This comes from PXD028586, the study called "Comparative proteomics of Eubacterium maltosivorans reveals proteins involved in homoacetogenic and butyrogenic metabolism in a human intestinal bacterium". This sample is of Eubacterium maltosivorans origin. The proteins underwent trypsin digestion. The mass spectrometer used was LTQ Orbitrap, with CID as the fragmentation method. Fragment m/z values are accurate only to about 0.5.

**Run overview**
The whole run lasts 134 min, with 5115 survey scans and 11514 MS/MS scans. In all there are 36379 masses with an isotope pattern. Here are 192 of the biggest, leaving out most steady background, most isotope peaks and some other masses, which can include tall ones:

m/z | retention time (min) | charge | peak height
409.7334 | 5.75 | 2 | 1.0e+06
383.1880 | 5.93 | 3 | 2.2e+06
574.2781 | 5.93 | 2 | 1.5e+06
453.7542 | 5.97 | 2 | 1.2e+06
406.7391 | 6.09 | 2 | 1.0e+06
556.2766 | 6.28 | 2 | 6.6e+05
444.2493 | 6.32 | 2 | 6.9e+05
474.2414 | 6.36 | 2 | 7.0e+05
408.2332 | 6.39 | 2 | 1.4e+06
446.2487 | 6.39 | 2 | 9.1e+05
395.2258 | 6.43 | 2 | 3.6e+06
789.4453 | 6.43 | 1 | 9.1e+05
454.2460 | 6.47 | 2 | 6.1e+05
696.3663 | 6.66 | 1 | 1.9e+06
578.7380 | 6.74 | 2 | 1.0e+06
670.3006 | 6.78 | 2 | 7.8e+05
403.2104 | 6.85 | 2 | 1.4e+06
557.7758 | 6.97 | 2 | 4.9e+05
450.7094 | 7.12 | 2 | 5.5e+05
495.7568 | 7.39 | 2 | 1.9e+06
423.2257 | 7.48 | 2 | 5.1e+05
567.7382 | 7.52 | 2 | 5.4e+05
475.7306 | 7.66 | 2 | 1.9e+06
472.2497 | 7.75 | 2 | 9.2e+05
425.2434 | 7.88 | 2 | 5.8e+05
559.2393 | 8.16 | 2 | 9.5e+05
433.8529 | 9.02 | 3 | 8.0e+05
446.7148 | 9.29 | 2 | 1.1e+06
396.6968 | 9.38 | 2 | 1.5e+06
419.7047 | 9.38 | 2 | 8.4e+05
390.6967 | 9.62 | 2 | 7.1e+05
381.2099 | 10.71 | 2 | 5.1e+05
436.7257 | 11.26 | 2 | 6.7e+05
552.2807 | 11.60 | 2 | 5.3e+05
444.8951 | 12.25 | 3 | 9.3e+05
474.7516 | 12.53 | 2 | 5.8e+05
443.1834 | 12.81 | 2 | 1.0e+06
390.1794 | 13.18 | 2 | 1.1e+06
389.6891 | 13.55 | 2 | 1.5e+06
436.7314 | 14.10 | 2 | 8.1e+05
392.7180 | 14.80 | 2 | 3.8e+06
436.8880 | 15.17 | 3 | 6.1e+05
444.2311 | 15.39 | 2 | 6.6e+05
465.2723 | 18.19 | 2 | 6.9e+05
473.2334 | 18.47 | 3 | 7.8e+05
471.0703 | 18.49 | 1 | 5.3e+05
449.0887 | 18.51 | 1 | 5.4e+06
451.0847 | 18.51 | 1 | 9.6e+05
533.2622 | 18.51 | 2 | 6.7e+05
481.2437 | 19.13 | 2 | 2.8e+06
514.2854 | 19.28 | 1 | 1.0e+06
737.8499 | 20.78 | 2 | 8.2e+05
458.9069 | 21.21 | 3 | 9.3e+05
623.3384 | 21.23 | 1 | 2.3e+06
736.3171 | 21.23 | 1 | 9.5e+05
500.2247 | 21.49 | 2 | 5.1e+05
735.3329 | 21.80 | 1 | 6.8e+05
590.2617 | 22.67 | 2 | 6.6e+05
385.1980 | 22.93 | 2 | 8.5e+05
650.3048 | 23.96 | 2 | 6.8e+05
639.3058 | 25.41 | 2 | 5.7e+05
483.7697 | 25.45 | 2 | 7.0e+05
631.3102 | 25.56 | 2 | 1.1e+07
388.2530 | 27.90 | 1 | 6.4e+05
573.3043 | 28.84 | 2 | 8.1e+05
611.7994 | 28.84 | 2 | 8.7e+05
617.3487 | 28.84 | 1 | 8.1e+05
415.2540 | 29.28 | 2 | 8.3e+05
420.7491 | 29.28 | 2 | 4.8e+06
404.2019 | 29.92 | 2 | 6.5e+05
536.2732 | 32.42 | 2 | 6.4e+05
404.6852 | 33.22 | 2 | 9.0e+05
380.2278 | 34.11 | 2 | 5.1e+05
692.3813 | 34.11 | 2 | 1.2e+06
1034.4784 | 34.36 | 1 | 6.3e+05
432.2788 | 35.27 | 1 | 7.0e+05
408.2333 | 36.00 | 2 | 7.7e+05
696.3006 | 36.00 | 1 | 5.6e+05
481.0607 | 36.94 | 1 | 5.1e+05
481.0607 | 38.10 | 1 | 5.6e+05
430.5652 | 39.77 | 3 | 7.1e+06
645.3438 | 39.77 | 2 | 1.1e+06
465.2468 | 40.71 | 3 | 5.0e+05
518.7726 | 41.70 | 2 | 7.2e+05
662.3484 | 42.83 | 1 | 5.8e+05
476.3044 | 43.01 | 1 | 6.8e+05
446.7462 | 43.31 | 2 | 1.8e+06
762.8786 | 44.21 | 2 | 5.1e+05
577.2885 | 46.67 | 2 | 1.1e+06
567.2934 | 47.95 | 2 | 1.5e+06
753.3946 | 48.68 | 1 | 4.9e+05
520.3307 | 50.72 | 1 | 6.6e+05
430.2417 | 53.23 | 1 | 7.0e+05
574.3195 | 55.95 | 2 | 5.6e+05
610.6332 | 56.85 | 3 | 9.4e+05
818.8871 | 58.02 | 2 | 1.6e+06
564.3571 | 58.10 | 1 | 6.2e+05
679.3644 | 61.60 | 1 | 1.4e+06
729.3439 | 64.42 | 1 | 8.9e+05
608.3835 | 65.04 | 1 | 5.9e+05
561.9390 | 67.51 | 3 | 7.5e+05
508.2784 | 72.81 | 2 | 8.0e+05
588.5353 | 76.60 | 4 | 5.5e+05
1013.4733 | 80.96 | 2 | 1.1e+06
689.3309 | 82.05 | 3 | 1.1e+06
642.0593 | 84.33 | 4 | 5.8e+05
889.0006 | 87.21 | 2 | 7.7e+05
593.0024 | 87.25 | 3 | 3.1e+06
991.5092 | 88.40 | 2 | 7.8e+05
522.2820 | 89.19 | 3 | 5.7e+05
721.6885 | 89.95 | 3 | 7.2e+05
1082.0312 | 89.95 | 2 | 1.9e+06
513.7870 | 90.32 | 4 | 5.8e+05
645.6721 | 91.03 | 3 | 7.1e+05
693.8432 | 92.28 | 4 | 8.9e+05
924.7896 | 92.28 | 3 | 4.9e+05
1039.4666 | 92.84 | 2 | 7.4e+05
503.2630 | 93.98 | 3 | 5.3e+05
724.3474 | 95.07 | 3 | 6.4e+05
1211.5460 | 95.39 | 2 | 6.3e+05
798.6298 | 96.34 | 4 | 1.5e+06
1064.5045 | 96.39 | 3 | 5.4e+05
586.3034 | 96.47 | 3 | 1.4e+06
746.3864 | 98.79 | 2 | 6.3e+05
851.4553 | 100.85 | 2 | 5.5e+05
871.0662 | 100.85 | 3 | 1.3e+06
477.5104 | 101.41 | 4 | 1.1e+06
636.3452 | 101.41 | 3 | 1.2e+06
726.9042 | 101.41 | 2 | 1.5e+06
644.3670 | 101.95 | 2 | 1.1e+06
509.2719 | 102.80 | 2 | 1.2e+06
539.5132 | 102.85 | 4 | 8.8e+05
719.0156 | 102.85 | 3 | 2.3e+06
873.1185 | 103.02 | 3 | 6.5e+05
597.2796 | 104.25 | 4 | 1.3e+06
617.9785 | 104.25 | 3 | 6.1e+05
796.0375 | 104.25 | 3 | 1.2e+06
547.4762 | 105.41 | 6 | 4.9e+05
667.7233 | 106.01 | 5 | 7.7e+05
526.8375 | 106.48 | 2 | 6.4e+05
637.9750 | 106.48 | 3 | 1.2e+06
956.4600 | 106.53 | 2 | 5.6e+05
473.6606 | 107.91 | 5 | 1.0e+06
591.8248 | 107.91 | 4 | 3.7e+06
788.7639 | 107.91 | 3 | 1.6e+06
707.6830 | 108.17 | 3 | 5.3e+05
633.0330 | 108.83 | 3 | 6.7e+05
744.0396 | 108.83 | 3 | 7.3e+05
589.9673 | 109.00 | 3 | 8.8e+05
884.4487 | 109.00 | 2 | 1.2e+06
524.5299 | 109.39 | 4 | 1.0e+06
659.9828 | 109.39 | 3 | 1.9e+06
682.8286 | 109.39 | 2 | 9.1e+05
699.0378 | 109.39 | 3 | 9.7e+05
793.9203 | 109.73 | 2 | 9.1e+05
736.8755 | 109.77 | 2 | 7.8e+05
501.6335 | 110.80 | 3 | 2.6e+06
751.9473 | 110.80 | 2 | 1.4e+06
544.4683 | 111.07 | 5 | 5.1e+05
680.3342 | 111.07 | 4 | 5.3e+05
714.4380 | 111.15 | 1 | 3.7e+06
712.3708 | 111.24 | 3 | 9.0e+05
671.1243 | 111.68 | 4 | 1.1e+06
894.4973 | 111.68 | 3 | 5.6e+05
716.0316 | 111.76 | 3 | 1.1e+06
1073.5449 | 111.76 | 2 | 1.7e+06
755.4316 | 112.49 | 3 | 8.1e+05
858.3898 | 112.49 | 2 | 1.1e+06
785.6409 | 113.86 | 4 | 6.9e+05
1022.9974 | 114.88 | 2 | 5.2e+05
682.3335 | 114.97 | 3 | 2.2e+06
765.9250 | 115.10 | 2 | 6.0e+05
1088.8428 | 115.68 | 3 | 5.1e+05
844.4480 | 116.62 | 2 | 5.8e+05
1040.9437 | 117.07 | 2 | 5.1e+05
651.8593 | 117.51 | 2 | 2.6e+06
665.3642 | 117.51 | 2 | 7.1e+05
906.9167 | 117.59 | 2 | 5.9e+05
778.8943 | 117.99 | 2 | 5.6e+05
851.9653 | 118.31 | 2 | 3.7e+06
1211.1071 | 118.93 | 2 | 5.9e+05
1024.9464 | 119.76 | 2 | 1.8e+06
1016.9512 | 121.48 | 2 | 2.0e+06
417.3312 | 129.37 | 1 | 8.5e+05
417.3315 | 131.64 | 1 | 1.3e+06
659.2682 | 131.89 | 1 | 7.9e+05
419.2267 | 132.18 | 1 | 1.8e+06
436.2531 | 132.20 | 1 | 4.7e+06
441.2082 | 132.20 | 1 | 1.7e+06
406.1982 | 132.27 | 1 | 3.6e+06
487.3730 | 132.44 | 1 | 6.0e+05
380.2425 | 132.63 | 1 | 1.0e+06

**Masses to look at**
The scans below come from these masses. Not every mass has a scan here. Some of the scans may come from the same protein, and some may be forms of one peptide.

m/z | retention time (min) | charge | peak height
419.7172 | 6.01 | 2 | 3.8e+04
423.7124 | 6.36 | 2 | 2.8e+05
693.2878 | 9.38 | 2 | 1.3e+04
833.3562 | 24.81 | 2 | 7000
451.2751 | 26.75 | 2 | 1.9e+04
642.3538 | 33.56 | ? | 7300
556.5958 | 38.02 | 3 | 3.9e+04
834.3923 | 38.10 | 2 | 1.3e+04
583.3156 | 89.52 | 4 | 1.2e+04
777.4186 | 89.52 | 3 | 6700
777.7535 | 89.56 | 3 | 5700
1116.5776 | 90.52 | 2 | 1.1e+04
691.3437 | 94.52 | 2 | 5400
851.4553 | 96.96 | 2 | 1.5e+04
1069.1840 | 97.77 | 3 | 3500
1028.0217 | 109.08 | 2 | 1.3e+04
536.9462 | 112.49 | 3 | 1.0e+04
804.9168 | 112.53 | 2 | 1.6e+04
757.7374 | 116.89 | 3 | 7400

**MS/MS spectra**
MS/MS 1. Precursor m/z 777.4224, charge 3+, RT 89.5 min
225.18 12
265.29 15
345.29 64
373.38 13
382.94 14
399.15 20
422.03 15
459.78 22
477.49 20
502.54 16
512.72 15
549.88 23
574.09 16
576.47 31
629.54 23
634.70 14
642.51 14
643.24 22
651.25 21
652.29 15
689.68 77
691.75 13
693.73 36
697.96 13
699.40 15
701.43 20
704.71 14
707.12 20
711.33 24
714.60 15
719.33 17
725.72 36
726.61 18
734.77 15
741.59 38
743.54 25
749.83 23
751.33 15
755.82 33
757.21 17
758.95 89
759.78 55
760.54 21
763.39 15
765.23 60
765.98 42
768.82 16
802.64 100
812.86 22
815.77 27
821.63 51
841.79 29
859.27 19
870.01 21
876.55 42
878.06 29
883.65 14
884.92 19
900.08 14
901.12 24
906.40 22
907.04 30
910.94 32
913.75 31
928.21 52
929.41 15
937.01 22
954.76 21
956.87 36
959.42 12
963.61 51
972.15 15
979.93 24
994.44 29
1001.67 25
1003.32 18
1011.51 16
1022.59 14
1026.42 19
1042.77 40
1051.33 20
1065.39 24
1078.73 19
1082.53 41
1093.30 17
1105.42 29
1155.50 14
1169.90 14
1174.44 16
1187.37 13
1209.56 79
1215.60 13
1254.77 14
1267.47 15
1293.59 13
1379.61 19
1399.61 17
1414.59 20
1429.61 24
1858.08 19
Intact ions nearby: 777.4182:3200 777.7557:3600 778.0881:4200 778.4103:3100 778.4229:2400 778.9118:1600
Interpretation: AMSDAGLGKNELNKVILVGGSTR (secure)
Source protein: Chaperone protein DnaK (dnaK, A0A4P9CEY8)
Peak identities: y7++ or y3-H2O = 345.29, y5 = 477.49, y6 = 576.47, y7 = 689.68, y13++ = 693.73, b15++ = 765.23, y8 = 802.64, b16++ = 821.63, b17++ = 878.06, y9-H2O = 883.65, y19++ = 963.61, b22++ = 1078.73

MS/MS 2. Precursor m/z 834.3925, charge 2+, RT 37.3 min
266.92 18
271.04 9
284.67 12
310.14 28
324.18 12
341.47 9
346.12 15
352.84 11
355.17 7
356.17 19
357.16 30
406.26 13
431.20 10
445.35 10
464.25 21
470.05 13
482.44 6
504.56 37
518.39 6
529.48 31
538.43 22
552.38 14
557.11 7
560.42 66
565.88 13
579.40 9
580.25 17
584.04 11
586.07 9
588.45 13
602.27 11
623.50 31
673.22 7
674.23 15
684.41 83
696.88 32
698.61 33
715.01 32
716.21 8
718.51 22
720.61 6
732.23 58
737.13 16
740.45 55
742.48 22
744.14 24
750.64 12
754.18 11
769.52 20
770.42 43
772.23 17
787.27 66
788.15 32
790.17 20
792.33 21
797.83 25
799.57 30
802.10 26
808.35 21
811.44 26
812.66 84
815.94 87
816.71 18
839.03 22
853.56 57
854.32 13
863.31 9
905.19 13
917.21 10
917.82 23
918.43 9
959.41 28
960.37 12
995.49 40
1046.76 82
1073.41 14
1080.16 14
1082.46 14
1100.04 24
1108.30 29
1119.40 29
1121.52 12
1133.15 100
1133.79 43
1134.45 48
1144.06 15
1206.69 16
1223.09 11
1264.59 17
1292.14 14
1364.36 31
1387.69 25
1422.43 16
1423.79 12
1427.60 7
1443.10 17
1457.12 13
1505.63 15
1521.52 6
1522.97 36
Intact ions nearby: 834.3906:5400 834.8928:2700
Interpretation: STTNMSEEDIDKAVK (secure)
Source protein: Chaperone protein DnaK (dnaK, A0A4P9CEY8)
Peak identities: y4 = 445.35, b5-NH3 = 518.39, y5 = 560.42, y6 = 673.22, y13++ = 740.45, b8-NH3 = 863.31, b9 = 995.49, y9 = 1046.76, y10 = 1133.79, y11 = 1264.59, b14 = 1521.52

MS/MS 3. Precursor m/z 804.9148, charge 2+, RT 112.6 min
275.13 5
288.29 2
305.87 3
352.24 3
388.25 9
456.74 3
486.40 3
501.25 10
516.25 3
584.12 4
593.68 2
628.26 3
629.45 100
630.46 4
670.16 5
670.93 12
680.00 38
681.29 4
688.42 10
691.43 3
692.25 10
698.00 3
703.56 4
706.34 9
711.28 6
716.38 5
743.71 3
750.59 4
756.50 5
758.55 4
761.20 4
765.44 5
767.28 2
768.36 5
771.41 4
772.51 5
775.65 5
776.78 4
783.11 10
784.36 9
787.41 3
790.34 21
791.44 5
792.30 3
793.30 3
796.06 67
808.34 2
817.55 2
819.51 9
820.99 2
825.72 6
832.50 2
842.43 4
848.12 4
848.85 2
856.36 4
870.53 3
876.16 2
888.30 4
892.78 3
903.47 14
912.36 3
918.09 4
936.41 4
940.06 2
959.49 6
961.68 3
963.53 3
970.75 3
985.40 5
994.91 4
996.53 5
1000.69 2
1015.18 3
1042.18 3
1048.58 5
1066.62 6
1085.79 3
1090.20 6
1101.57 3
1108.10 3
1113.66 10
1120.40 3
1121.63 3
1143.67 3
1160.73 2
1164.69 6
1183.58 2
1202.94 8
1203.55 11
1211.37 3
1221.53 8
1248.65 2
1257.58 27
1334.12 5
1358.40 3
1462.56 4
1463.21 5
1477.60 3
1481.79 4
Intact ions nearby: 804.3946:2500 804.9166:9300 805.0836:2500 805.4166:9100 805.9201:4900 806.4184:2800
Interpretation: SYTPQEISAMILQK (secure)
Source protein: Chaperone protein DnaK (dnaK, A0A4P9CEY8)
Peak identities: y2 = 275.13, b3 = 352.24, y3 = 388.25, y4 = 501.25, y11++ = 629.45, y12-H2O++ = 670.93, y12++ = 680.00, b6 = 706.34, y7 = 790.34, precursor-H2O++ = 796.06, b7 = 819.51, b8-H2O = 888.30, y8 = 903.47, b9-H2O = 959.49, b11-H2O = 1203.55, b11 = 1221.53, y11 = 1257.58

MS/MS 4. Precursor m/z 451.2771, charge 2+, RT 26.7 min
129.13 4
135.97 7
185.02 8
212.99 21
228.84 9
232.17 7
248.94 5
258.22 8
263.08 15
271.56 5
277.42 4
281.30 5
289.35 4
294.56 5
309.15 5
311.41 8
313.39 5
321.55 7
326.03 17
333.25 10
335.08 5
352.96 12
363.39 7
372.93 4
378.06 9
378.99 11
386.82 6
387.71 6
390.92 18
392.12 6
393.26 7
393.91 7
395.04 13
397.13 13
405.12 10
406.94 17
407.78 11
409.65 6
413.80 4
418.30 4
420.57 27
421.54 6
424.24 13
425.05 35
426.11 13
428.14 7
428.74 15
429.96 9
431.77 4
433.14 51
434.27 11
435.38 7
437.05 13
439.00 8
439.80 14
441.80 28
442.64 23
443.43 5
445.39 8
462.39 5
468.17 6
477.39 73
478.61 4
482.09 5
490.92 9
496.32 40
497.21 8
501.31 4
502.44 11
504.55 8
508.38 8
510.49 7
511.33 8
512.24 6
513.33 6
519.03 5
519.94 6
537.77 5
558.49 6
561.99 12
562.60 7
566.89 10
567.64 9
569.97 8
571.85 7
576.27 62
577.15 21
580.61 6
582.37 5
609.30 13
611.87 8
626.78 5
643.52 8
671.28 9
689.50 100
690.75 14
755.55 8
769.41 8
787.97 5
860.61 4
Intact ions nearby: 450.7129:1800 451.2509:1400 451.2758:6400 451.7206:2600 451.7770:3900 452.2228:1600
Relative to scan 1, the neutral mass is about 1428.71 Da lighter. Recurring here: scan 1's y5, y6 and y7.
Interpretation: VILVGGSTR (probable); alternatively IVIGKDTR (outside chance)
Source protein: Chaperone protein DnaK (dnaK, A0A4P9CEY8)
Peak identities (top candidate): b2 = 212.99, y2-H2O = 258.22, b3 = 326.03, b4 = 425.05, b4 M+1 = 426.11, y5 = 477.39, y6 = 576.27, y6 M+1 = 577.15, y7 = 689.50

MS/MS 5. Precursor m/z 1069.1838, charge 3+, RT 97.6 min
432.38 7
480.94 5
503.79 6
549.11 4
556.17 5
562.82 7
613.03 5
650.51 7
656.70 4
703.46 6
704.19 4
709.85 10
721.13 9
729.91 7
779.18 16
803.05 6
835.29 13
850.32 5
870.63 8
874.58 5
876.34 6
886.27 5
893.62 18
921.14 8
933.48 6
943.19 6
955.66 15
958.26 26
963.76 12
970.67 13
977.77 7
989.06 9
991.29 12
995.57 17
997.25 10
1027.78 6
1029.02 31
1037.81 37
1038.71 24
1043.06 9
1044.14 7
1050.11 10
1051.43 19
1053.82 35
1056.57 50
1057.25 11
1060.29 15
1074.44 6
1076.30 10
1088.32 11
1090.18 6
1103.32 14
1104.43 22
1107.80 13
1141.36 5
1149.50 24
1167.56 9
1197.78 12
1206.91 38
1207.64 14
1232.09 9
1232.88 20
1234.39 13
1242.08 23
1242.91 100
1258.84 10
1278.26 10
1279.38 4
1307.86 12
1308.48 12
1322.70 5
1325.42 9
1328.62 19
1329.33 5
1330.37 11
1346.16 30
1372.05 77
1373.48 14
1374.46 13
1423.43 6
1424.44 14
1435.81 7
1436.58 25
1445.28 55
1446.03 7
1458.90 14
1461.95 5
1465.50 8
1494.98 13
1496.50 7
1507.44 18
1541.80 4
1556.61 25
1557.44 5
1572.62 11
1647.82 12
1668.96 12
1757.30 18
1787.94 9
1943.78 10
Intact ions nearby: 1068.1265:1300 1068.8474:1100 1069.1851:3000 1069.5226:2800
Interpretation: SQVFSTAADNQTAVDIHVLQGEREMASGN(+0.98)K picked at isotope +1 (favoured); alternatively SQVFSTAADNQTAVDIHVLQ(+0.98)GEREMASGNK picked at isotope +1 (outside chance); alternatively SQVFSTAADN(+0.98)QTAVDIHVLQGEREMASGNK picked at isotope +1 (outside chance)
Source protein: Chaperone protein DnaK (dnaK, A0A4P9CEY8)
Peak identities (top candidate): b5 = 549.11, b6 = 650.51, b7-H2O = 703.46, y14++ = 779.18, y15++ = 835.29, y8-NH3 = 876.34, y25+++ = 886.27, y17-H2O++ = 933.48, y28+++ = 997.25, b11 or y21++ = 1149.50, y22++ = 1206.91, y11 = 1207.64, y23++ = 1242.91, y24++ = 1278.26, y25++ = 1328.62, y26++ = 1372.05, y27++ = 1445.28, y14 = 1556.61, y14 M+1 = 1557.44

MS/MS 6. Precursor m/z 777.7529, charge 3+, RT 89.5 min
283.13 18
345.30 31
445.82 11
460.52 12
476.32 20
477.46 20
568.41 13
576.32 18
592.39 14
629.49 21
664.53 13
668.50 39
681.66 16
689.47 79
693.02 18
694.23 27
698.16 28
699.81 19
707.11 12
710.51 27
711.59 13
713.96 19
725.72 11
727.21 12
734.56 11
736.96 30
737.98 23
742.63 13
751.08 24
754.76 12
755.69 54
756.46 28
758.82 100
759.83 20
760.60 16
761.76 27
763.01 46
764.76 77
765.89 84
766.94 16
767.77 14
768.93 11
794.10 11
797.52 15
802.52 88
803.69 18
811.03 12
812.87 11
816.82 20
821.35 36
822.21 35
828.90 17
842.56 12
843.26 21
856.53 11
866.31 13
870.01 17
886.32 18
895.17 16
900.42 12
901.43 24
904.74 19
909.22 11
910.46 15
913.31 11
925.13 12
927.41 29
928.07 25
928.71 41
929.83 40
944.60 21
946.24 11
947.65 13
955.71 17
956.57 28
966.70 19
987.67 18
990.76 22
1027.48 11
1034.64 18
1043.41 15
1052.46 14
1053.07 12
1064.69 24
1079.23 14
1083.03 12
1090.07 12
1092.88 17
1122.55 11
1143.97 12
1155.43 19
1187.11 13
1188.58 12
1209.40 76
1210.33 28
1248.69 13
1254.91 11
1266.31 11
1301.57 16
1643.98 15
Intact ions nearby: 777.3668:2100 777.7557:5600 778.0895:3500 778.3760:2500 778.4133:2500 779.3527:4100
Interpretation: AMSDAGLGKNELNKVILVGGSTR picked at isotope +1 (uncertain); alternatively AMSDAGLGKN(+0.98)ELNKVILVGGSTR (outside chance)
Source protein: Chaperone protein DnaK (dnaK, A0A4P9CEY8)
Peak identities (top candidate): y7++ = 345.30, b5 = 476.32, y6 = 576.32, y7 = 689.47, b15++ = 764.76, y8 = 802.52, y8 M+1 = 803.69, b16++ = 821.35, y16++ = 843.26, y9 = 901.43, b10-H2O or b18++ = 927.41, y21++ = 1064.69, b13 = 1301.57

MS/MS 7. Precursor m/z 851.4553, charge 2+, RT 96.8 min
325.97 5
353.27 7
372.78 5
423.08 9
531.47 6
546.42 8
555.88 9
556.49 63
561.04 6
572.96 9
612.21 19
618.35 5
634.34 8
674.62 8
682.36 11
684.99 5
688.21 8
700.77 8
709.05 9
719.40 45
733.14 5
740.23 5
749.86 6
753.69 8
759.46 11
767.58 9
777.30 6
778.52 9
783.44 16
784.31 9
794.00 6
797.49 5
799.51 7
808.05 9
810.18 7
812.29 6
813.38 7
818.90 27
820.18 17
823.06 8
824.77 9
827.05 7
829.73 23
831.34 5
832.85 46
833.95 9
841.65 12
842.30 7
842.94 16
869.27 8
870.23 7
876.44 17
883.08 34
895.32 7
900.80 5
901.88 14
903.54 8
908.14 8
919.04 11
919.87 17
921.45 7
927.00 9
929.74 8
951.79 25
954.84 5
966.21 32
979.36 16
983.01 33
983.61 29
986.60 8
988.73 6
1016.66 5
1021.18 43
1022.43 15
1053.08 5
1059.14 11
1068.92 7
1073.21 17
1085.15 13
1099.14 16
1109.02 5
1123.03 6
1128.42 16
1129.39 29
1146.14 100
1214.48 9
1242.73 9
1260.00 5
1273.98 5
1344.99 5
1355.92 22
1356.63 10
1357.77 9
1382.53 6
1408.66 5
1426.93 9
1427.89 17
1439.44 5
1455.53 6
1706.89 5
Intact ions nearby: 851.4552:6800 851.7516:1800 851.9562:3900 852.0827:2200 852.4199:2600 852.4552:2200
Interpretation: AIEELNEALYPIAQK (secure)
Source protein: Chaperone protein DnaK (dnaK, A0A4P9CEY8)
Peak identities: y5 or b5 = 556.49, y6 = 719.40, y13++ = 759.46, b7 = 799.51, y7 = 832.85, y7 M+1 = 833.95, y8 = 903.54, b9 = 983.61, y11-NH3 = 1242.73, b12 = 1356.63, b12 M+1 = 1357.77, b13 = 1427.89

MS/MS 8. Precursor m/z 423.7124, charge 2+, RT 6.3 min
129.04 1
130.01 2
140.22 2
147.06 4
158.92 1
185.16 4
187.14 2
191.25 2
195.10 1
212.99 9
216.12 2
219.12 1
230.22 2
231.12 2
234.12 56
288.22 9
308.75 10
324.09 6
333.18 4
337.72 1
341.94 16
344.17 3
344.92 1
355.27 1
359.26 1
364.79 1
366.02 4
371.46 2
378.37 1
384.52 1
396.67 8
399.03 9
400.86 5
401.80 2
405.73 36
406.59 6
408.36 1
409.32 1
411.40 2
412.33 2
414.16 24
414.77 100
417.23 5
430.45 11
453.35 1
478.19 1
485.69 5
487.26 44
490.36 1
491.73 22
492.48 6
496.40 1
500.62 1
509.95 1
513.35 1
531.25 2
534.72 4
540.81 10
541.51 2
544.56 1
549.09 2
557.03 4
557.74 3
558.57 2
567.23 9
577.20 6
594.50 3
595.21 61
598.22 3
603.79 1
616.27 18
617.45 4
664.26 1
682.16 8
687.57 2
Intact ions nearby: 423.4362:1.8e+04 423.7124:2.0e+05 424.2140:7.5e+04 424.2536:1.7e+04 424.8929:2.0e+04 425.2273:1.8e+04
Interpretation: ETEGPVSK (secure)
Source protein: Chaperone protein DnaK (dnaK, A0A4P9CEY8)
Peak identities: y1 = 147.06, b2-H2O = 212.99, y2-H2O = 216.12, y2 = 234.12, y6++ = 308.75, y3 = 333.18, y4-H2O = 412.33, precursor-H2O++ = 414.77, b4 = 417.23, y5 = 487.26, b6-H2O = 595.21, y6-H2O = 598.22, y6 = 616.27, y6 M+1 = 617.45

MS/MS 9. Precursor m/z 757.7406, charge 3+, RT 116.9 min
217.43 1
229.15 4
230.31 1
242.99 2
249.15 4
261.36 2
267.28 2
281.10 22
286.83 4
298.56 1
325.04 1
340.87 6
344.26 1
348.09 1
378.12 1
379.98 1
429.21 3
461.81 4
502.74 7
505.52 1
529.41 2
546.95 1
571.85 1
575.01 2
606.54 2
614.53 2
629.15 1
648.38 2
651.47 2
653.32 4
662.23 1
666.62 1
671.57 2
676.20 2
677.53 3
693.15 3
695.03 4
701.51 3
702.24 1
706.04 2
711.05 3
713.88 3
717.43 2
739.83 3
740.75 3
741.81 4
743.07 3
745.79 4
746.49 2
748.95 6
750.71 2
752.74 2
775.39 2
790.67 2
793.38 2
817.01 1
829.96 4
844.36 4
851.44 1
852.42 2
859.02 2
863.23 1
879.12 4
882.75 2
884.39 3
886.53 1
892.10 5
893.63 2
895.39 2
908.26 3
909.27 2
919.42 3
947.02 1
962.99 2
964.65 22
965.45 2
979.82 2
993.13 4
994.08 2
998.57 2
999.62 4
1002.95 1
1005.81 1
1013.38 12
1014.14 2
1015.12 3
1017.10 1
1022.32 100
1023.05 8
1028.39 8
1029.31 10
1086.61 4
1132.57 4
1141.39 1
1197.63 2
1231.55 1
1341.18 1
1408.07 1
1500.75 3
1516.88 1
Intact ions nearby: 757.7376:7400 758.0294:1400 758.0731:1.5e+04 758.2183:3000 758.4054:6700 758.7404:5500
Interpretation: TNAFLESIGKKPVDWQIDPL (secure)
Source protein: Uracil-DNA glycosylase (ung, A0A4V1GM20)
Peak identities: y2 = 229.15, a6 = 648.38, b16++ = 908.26, y16++ = 919.42, b17++ = 964.65, y17++ = 993.13, b18-H2O++ or b18-NH3++ = 1013.38, b18++ = 1022.32, y18++ = 1028.39, b14 = 1500.75

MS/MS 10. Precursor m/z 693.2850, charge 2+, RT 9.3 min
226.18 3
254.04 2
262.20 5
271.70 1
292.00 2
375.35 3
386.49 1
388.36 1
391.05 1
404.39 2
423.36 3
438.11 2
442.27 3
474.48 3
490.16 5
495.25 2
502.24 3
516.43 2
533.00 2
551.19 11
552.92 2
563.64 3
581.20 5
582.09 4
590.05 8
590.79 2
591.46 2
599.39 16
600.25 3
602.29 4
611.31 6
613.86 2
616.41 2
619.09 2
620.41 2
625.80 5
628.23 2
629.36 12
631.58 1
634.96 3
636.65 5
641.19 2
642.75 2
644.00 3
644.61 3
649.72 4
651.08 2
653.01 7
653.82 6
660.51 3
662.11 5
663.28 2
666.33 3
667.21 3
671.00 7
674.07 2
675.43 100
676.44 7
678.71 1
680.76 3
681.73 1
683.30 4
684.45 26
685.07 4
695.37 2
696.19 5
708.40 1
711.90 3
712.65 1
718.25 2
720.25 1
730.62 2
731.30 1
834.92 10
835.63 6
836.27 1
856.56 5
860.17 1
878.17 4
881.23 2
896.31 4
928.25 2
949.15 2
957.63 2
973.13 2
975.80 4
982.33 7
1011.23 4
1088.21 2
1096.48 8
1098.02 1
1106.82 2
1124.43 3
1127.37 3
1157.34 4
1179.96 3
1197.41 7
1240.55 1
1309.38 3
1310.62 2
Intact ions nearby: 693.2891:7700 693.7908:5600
Interpretation: STTNM(+15.99)SEEDIDK (secure)
Source protein: Chaperone protein DnaK (dnaK, A0A4P9CEY8)
Peak identities: y4 = 490.16, b5 = 551.19, y10-H2O++ = 590.05, y10++ = 599.39, y5-NH3 = 602.29, precursor-H2O++ = 684.45, b8 = 896.31, y8 = 982.33, b9 = 1011.23, b10 = 1124.43, y10 = 1197.41

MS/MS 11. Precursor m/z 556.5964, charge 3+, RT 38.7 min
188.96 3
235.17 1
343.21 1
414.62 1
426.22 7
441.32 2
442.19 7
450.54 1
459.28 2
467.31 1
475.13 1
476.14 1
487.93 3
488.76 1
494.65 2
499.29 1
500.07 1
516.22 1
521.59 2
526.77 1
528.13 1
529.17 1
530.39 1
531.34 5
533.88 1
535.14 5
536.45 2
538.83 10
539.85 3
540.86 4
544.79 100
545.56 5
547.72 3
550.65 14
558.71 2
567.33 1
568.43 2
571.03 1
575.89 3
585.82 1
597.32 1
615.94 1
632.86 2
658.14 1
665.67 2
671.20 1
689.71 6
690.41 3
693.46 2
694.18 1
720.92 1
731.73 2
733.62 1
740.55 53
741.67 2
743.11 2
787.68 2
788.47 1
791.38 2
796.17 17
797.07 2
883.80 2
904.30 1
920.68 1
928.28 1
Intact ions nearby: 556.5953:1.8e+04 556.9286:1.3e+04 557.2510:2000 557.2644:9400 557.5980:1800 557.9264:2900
Interpretation: STTNMSEEDIDKAVK (probable)
Source protein: Chaperone protein DnaK (dnaK, A0A4P9CEY8)
Peak identities: b2 = 188.96, b5 = 535.14, precursor-H2O+++ = 550.65, y12++ = 689.71, y13++ = 740.55

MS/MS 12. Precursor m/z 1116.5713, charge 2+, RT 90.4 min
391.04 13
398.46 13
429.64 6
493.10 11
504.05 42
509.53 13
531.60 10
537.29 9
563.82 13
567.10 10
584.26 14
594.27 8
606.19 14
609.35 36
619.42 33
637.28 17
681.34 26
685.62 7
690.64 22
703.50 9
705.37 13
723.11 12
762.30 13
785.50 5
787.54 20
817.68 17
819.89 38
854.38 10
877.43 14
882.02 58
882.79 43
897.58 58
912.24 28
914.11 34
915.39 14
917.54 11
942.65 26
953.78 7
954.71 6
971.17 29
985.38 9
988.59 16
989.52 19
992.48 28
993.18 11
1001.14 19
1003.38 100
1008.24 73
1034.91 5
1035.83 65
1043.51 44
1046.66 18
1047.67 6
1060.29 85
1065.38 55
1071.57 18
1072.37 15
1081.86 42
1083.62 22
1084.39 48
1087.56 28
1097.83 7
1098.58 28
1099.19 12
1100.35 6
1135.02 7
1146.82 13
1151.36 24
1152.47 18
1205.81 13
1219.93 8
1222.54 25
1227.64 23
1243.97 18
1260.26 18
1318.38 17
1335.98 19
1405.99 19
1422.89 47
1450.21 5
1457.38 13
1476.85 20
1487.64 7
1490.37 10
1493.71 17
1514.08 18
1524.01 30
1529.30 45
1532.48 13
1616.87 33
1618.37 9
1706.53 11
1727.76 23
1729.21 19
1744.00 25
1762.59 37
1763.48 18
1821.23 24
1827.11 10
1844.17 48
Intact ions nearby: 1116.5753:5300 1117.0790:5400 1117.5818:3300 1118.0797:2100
Interpretation: IINEPTAASLAYGLDKADNQK (secure)
Source protein: Chaperone protein DnaK (dnaK, A0A4P9CEY8)
Peak identities: y4 = 504.05, y6-H2O = 685.62, y6 = 703.50, y17++ = 882.02, b9 = 897.58, y9 = 988.59, y20++ = 1060.29, b11 = 1081.86, y11 = 1222.54, b12-NH3 = 1227.64, y12 = 1335.98, y13 = 1422.89, y14-NH3 = 1476.85, y14 = 1493.71, b17 = 1729.21, b18-NH3 = 1827.11, b18 = 1844.17

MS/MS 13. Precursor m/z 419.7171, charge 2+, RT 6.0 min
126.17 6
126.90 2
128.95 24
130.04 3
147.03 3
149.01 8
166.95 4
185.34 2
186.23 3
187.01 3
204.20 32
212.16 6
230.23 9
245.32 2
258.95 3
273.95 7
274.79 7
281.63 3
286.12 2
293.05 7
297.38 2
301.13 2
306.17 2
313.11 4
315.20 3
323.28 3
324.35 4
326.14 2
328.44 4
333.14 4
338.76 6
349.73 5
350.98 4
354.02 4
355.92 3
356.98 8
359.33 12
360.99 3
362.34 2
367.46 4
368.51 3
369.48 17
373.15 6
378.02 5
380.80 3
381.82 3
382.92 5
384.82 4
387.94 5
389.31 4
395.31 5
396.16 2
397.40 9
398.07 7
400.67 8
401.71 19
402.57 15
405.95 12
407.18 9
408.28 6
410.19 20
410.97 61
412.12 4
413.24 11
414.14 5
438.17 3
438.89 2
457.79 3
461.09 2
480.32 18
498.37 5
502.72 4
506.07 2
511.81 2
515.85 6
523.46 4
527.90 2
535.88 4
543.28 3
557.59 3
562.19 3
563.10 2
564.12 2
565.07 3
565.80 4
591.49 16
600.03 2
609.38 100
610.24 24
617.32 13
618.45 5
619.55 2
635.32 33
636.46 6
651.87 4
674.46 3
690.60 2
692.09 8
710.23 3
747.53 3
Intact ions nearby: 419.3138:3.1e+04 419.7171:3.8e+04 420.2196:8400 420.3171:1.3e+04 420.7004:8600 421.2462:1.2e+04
Interpretation: TKEFEGK (secure)
Source protein: Uncharacterized protein (CPZ25_007340, A0A4V1GLV9)
Peak identities: y2-H2O = 186.23, y2 = 204.20, b2-H2O = 212.16, b2 = 230.23, y3-H2O = 315.20, b3 = 359.33, y6++ = 369.48, precursor-H2O++ = 410.97, y4 = 480.32, y5 = 609.38, y5 M+1 = 610.24, b5-H2O = 617.32, b5-H2O M+1 = 618.45, b5 = 635.32, b5 M+1 = 636.46

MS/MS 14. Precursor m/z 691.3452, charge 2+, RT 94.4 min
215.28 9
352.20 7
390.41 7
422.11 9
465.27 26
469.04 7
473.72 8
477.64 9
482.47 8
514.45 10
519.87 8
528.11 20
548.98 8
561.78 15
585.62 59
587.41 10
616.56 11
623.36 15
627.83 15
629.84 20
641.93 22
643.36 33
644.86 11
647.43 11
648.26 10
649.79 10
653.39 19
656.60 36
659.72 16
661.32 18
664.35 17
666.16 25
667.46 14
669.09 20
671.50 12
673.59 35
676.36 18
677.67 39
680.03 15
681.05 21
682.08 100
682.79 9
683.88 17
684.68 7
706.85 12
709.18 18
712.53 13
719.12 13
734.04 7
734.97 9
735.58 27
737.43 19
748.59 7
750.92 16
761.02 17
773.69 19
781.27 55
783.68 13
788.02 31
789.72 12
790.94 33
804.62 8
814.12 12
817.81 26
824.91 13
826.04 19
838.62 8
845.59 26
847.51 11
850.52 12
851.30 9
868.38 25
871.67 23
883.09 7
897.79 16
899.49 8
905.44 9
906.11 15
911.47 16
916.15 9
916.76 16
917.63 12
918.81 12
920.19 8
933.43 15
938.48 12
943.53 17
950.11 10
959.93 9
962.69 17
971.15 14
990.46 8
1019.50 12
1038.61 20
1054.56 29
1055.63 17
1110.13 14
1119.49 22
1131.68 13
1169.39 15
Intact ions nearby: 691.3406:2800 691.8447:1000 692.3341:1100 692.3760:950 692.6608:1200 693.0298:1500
Interpretation: VIDWMADEFKK (secure)
Source protein: Chaperone protein DnaK (dnaK, A0A4P9CEY8)
Peak identities: y3 = 422.11, y9++ = 585.62, y10++ = 641.93, y5 = 666.16, precursor-H2O++ = 682.08, y6 = 737.43, y7 = 868.38, y8 = 1054.56, y8 M+1 = 1055.63, y9 = 1169.39

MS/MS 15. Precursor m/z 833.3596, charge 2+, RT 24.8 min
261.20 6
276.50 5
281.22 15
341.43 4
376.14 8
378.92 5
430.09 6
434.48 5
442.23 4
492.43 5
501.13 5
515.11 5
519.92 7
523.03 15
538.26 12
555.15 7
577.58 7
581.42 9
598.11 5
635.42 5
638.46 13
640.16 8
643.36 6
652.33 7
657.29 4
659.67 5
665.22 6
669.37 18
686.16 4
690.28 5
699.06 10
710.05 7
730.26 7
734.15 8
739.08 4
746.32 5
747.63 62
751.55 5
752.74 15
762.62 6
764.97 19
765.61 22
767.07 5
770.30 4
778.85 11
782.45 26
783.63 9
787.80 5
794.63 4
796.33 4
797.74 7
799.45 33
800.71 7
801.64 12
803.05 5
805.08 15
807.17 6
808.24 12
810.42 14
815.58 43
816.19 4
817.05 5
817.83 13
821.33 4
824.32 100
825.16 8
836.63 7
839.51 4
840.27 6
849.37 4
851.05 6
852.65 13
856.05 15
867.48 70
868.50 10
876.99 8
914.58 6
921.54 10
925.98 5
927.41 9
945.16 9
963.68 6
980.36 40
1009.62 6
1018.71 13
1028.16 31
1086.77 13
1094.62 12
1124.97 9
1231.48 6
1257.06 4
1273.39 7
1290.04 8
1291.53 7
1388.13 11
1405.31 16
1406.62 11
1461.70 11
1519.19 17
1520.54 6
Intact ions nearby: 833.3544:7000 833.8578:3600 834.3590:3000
Interpretation: ATNGNNNLGGDDFDNK (secure)
Source protein: Chaperone protein DnaK (dnaK, A0A4P9CEY8)
Peak identities: y2 = 261.20, y3 = 376.14, a5 = 430.09, y4 = 523.03, b6-NH3 = 555.15, b7 = 686.16, y13++ = 690.28, y14++ = 747.63, y15++ = 797.74, b8 = 799.45, y7 = 810.42, precursor-H2O++ = 824.32, b9 = 856.05, y8 = 867.48, y8 M+1 = 868.50, y9 = 980.36, b11 = 1028.16, b13-NH3 = 1273.39, b14 = 1405.31

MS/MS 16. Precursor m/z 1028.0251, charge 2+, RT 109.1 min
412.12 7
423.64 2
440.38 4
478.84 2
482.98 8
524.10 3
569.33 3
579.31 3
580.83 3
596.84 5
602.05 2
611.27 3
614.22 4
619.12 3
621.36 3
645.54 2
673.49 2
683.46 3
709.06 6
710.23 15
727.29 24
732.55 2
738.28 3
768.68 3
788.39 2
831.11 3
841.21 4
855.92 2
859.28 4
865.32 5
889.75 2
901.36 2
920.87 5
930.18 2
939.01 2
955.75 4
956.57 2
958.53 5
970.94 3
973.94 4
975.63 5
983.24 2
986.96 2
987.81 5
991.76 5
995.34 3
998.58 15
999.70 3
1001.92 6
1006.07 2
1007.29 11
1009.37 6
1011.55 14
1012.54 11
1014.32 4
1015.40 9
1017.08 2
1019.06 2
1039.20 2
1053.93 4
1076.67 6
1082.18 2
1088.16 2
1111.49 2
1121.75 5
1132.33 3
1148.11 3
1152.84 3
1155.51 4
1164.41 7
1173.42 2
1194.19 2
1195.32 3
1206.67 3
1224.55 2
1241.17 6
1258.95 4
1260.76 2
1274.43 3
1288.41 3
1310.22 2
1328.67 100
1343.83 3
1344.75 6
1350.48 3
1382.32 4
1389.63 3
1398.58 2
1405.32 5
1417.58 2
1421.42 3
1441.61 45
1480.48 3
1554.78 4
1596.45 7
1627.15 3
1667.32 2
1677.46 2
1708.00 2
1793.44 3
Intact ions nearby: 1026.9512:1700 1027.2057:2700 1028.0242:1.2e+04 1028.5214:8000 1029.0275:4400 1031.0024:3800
Interpretation: EWNALLPDENAETIQIAK (probable)
Source protein: Uncharacterized protein (CPZ25_007340, A0A4V1GLV9)
Peak identities: b3-H2O = 412.12, b4-H2O = 482.98, b5 = 614.22, y6 = 673.49, b6-NH3 = 710.23, b6 = 727.29, b10-H2O = 1164.41, y12 = 1328.67, y13 = 1441.61, y14 = 1554.78

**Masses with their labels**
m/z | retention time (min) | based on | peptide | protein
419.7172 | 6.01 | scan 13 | TKEFEGK | Uncharacterized protein (A0A4V1GLV9)
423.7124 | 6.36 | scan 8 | ETEGPVSK | dnaK
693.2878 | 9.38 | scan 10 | STTNM(+15.99)SEEDIDK | dnaK
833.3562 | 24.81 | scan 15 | ATNGNNNLGGDDFDNK | dnaK
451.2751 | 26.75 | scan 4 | VILVGGSTR | dnaK
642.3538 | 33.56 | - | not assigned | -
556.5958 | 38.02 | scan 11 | STTNMSEEDIDKAVK | dnaK
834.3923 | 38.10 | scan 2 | STTNMSEEDIDKAVK | dnaK
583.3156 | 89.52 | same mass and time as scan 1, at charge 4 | AMSDAGLGKNELNKVILVGGSTR | dnaK
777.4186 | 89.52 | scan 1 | AMSDAGLGKNELNKVILVGGSTR | dnaK
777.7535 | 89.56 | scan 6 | AMSDAGLGKNELNKVILVGGSTR picked at isotope +1 (modification uncertain) | dnaK
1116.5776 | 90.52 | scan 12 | IINEPTAASLAYGLDKADNQK | dnaK
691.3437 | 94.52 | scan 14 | VIDWMADEFKK | dnaK
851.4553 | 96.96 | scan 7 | AIEELNEALYPIAQK | dnaK
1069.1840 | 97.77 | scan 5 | SQVFSTAADNQTAVDIHVLQGEREMASGN(+0.98)K picked at isotope +1 (uncertain) | dnaK
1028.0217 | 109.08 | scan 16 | EWNALLPDENAETIQIAK | Uncharacterized protein (A0A4V1GLV9)
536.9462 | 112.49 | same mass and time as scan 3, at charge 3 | SYTPQEISAMILQK | dnaK
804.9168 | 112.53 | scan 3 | SYTPQEISAMILQK | dnaK
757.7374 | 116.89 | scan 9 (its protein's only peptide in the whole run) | TNAFLESIGKKPVDWQIDPL | ung (rests on one peptide)

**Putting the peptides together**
- Scans 1, 2, 3, 4, 5, 6, 7, 8, 10, 11, 12, 14 and 15: 11 peptides of Chaperone protein DnaK (dnaK, A0A4P9CEY8). These scans cover residues 87-100, 146-166, 193-219, 288-318, 396-425, 476-490 and 560-574 of its 611 residues.
- Scans 13 and 16: 2 peptides of Uncharacterized protein (CPZ25_007340, A0A4V1GLV9). These scans cover residues 217-234 and 244-250 of its 282 residues.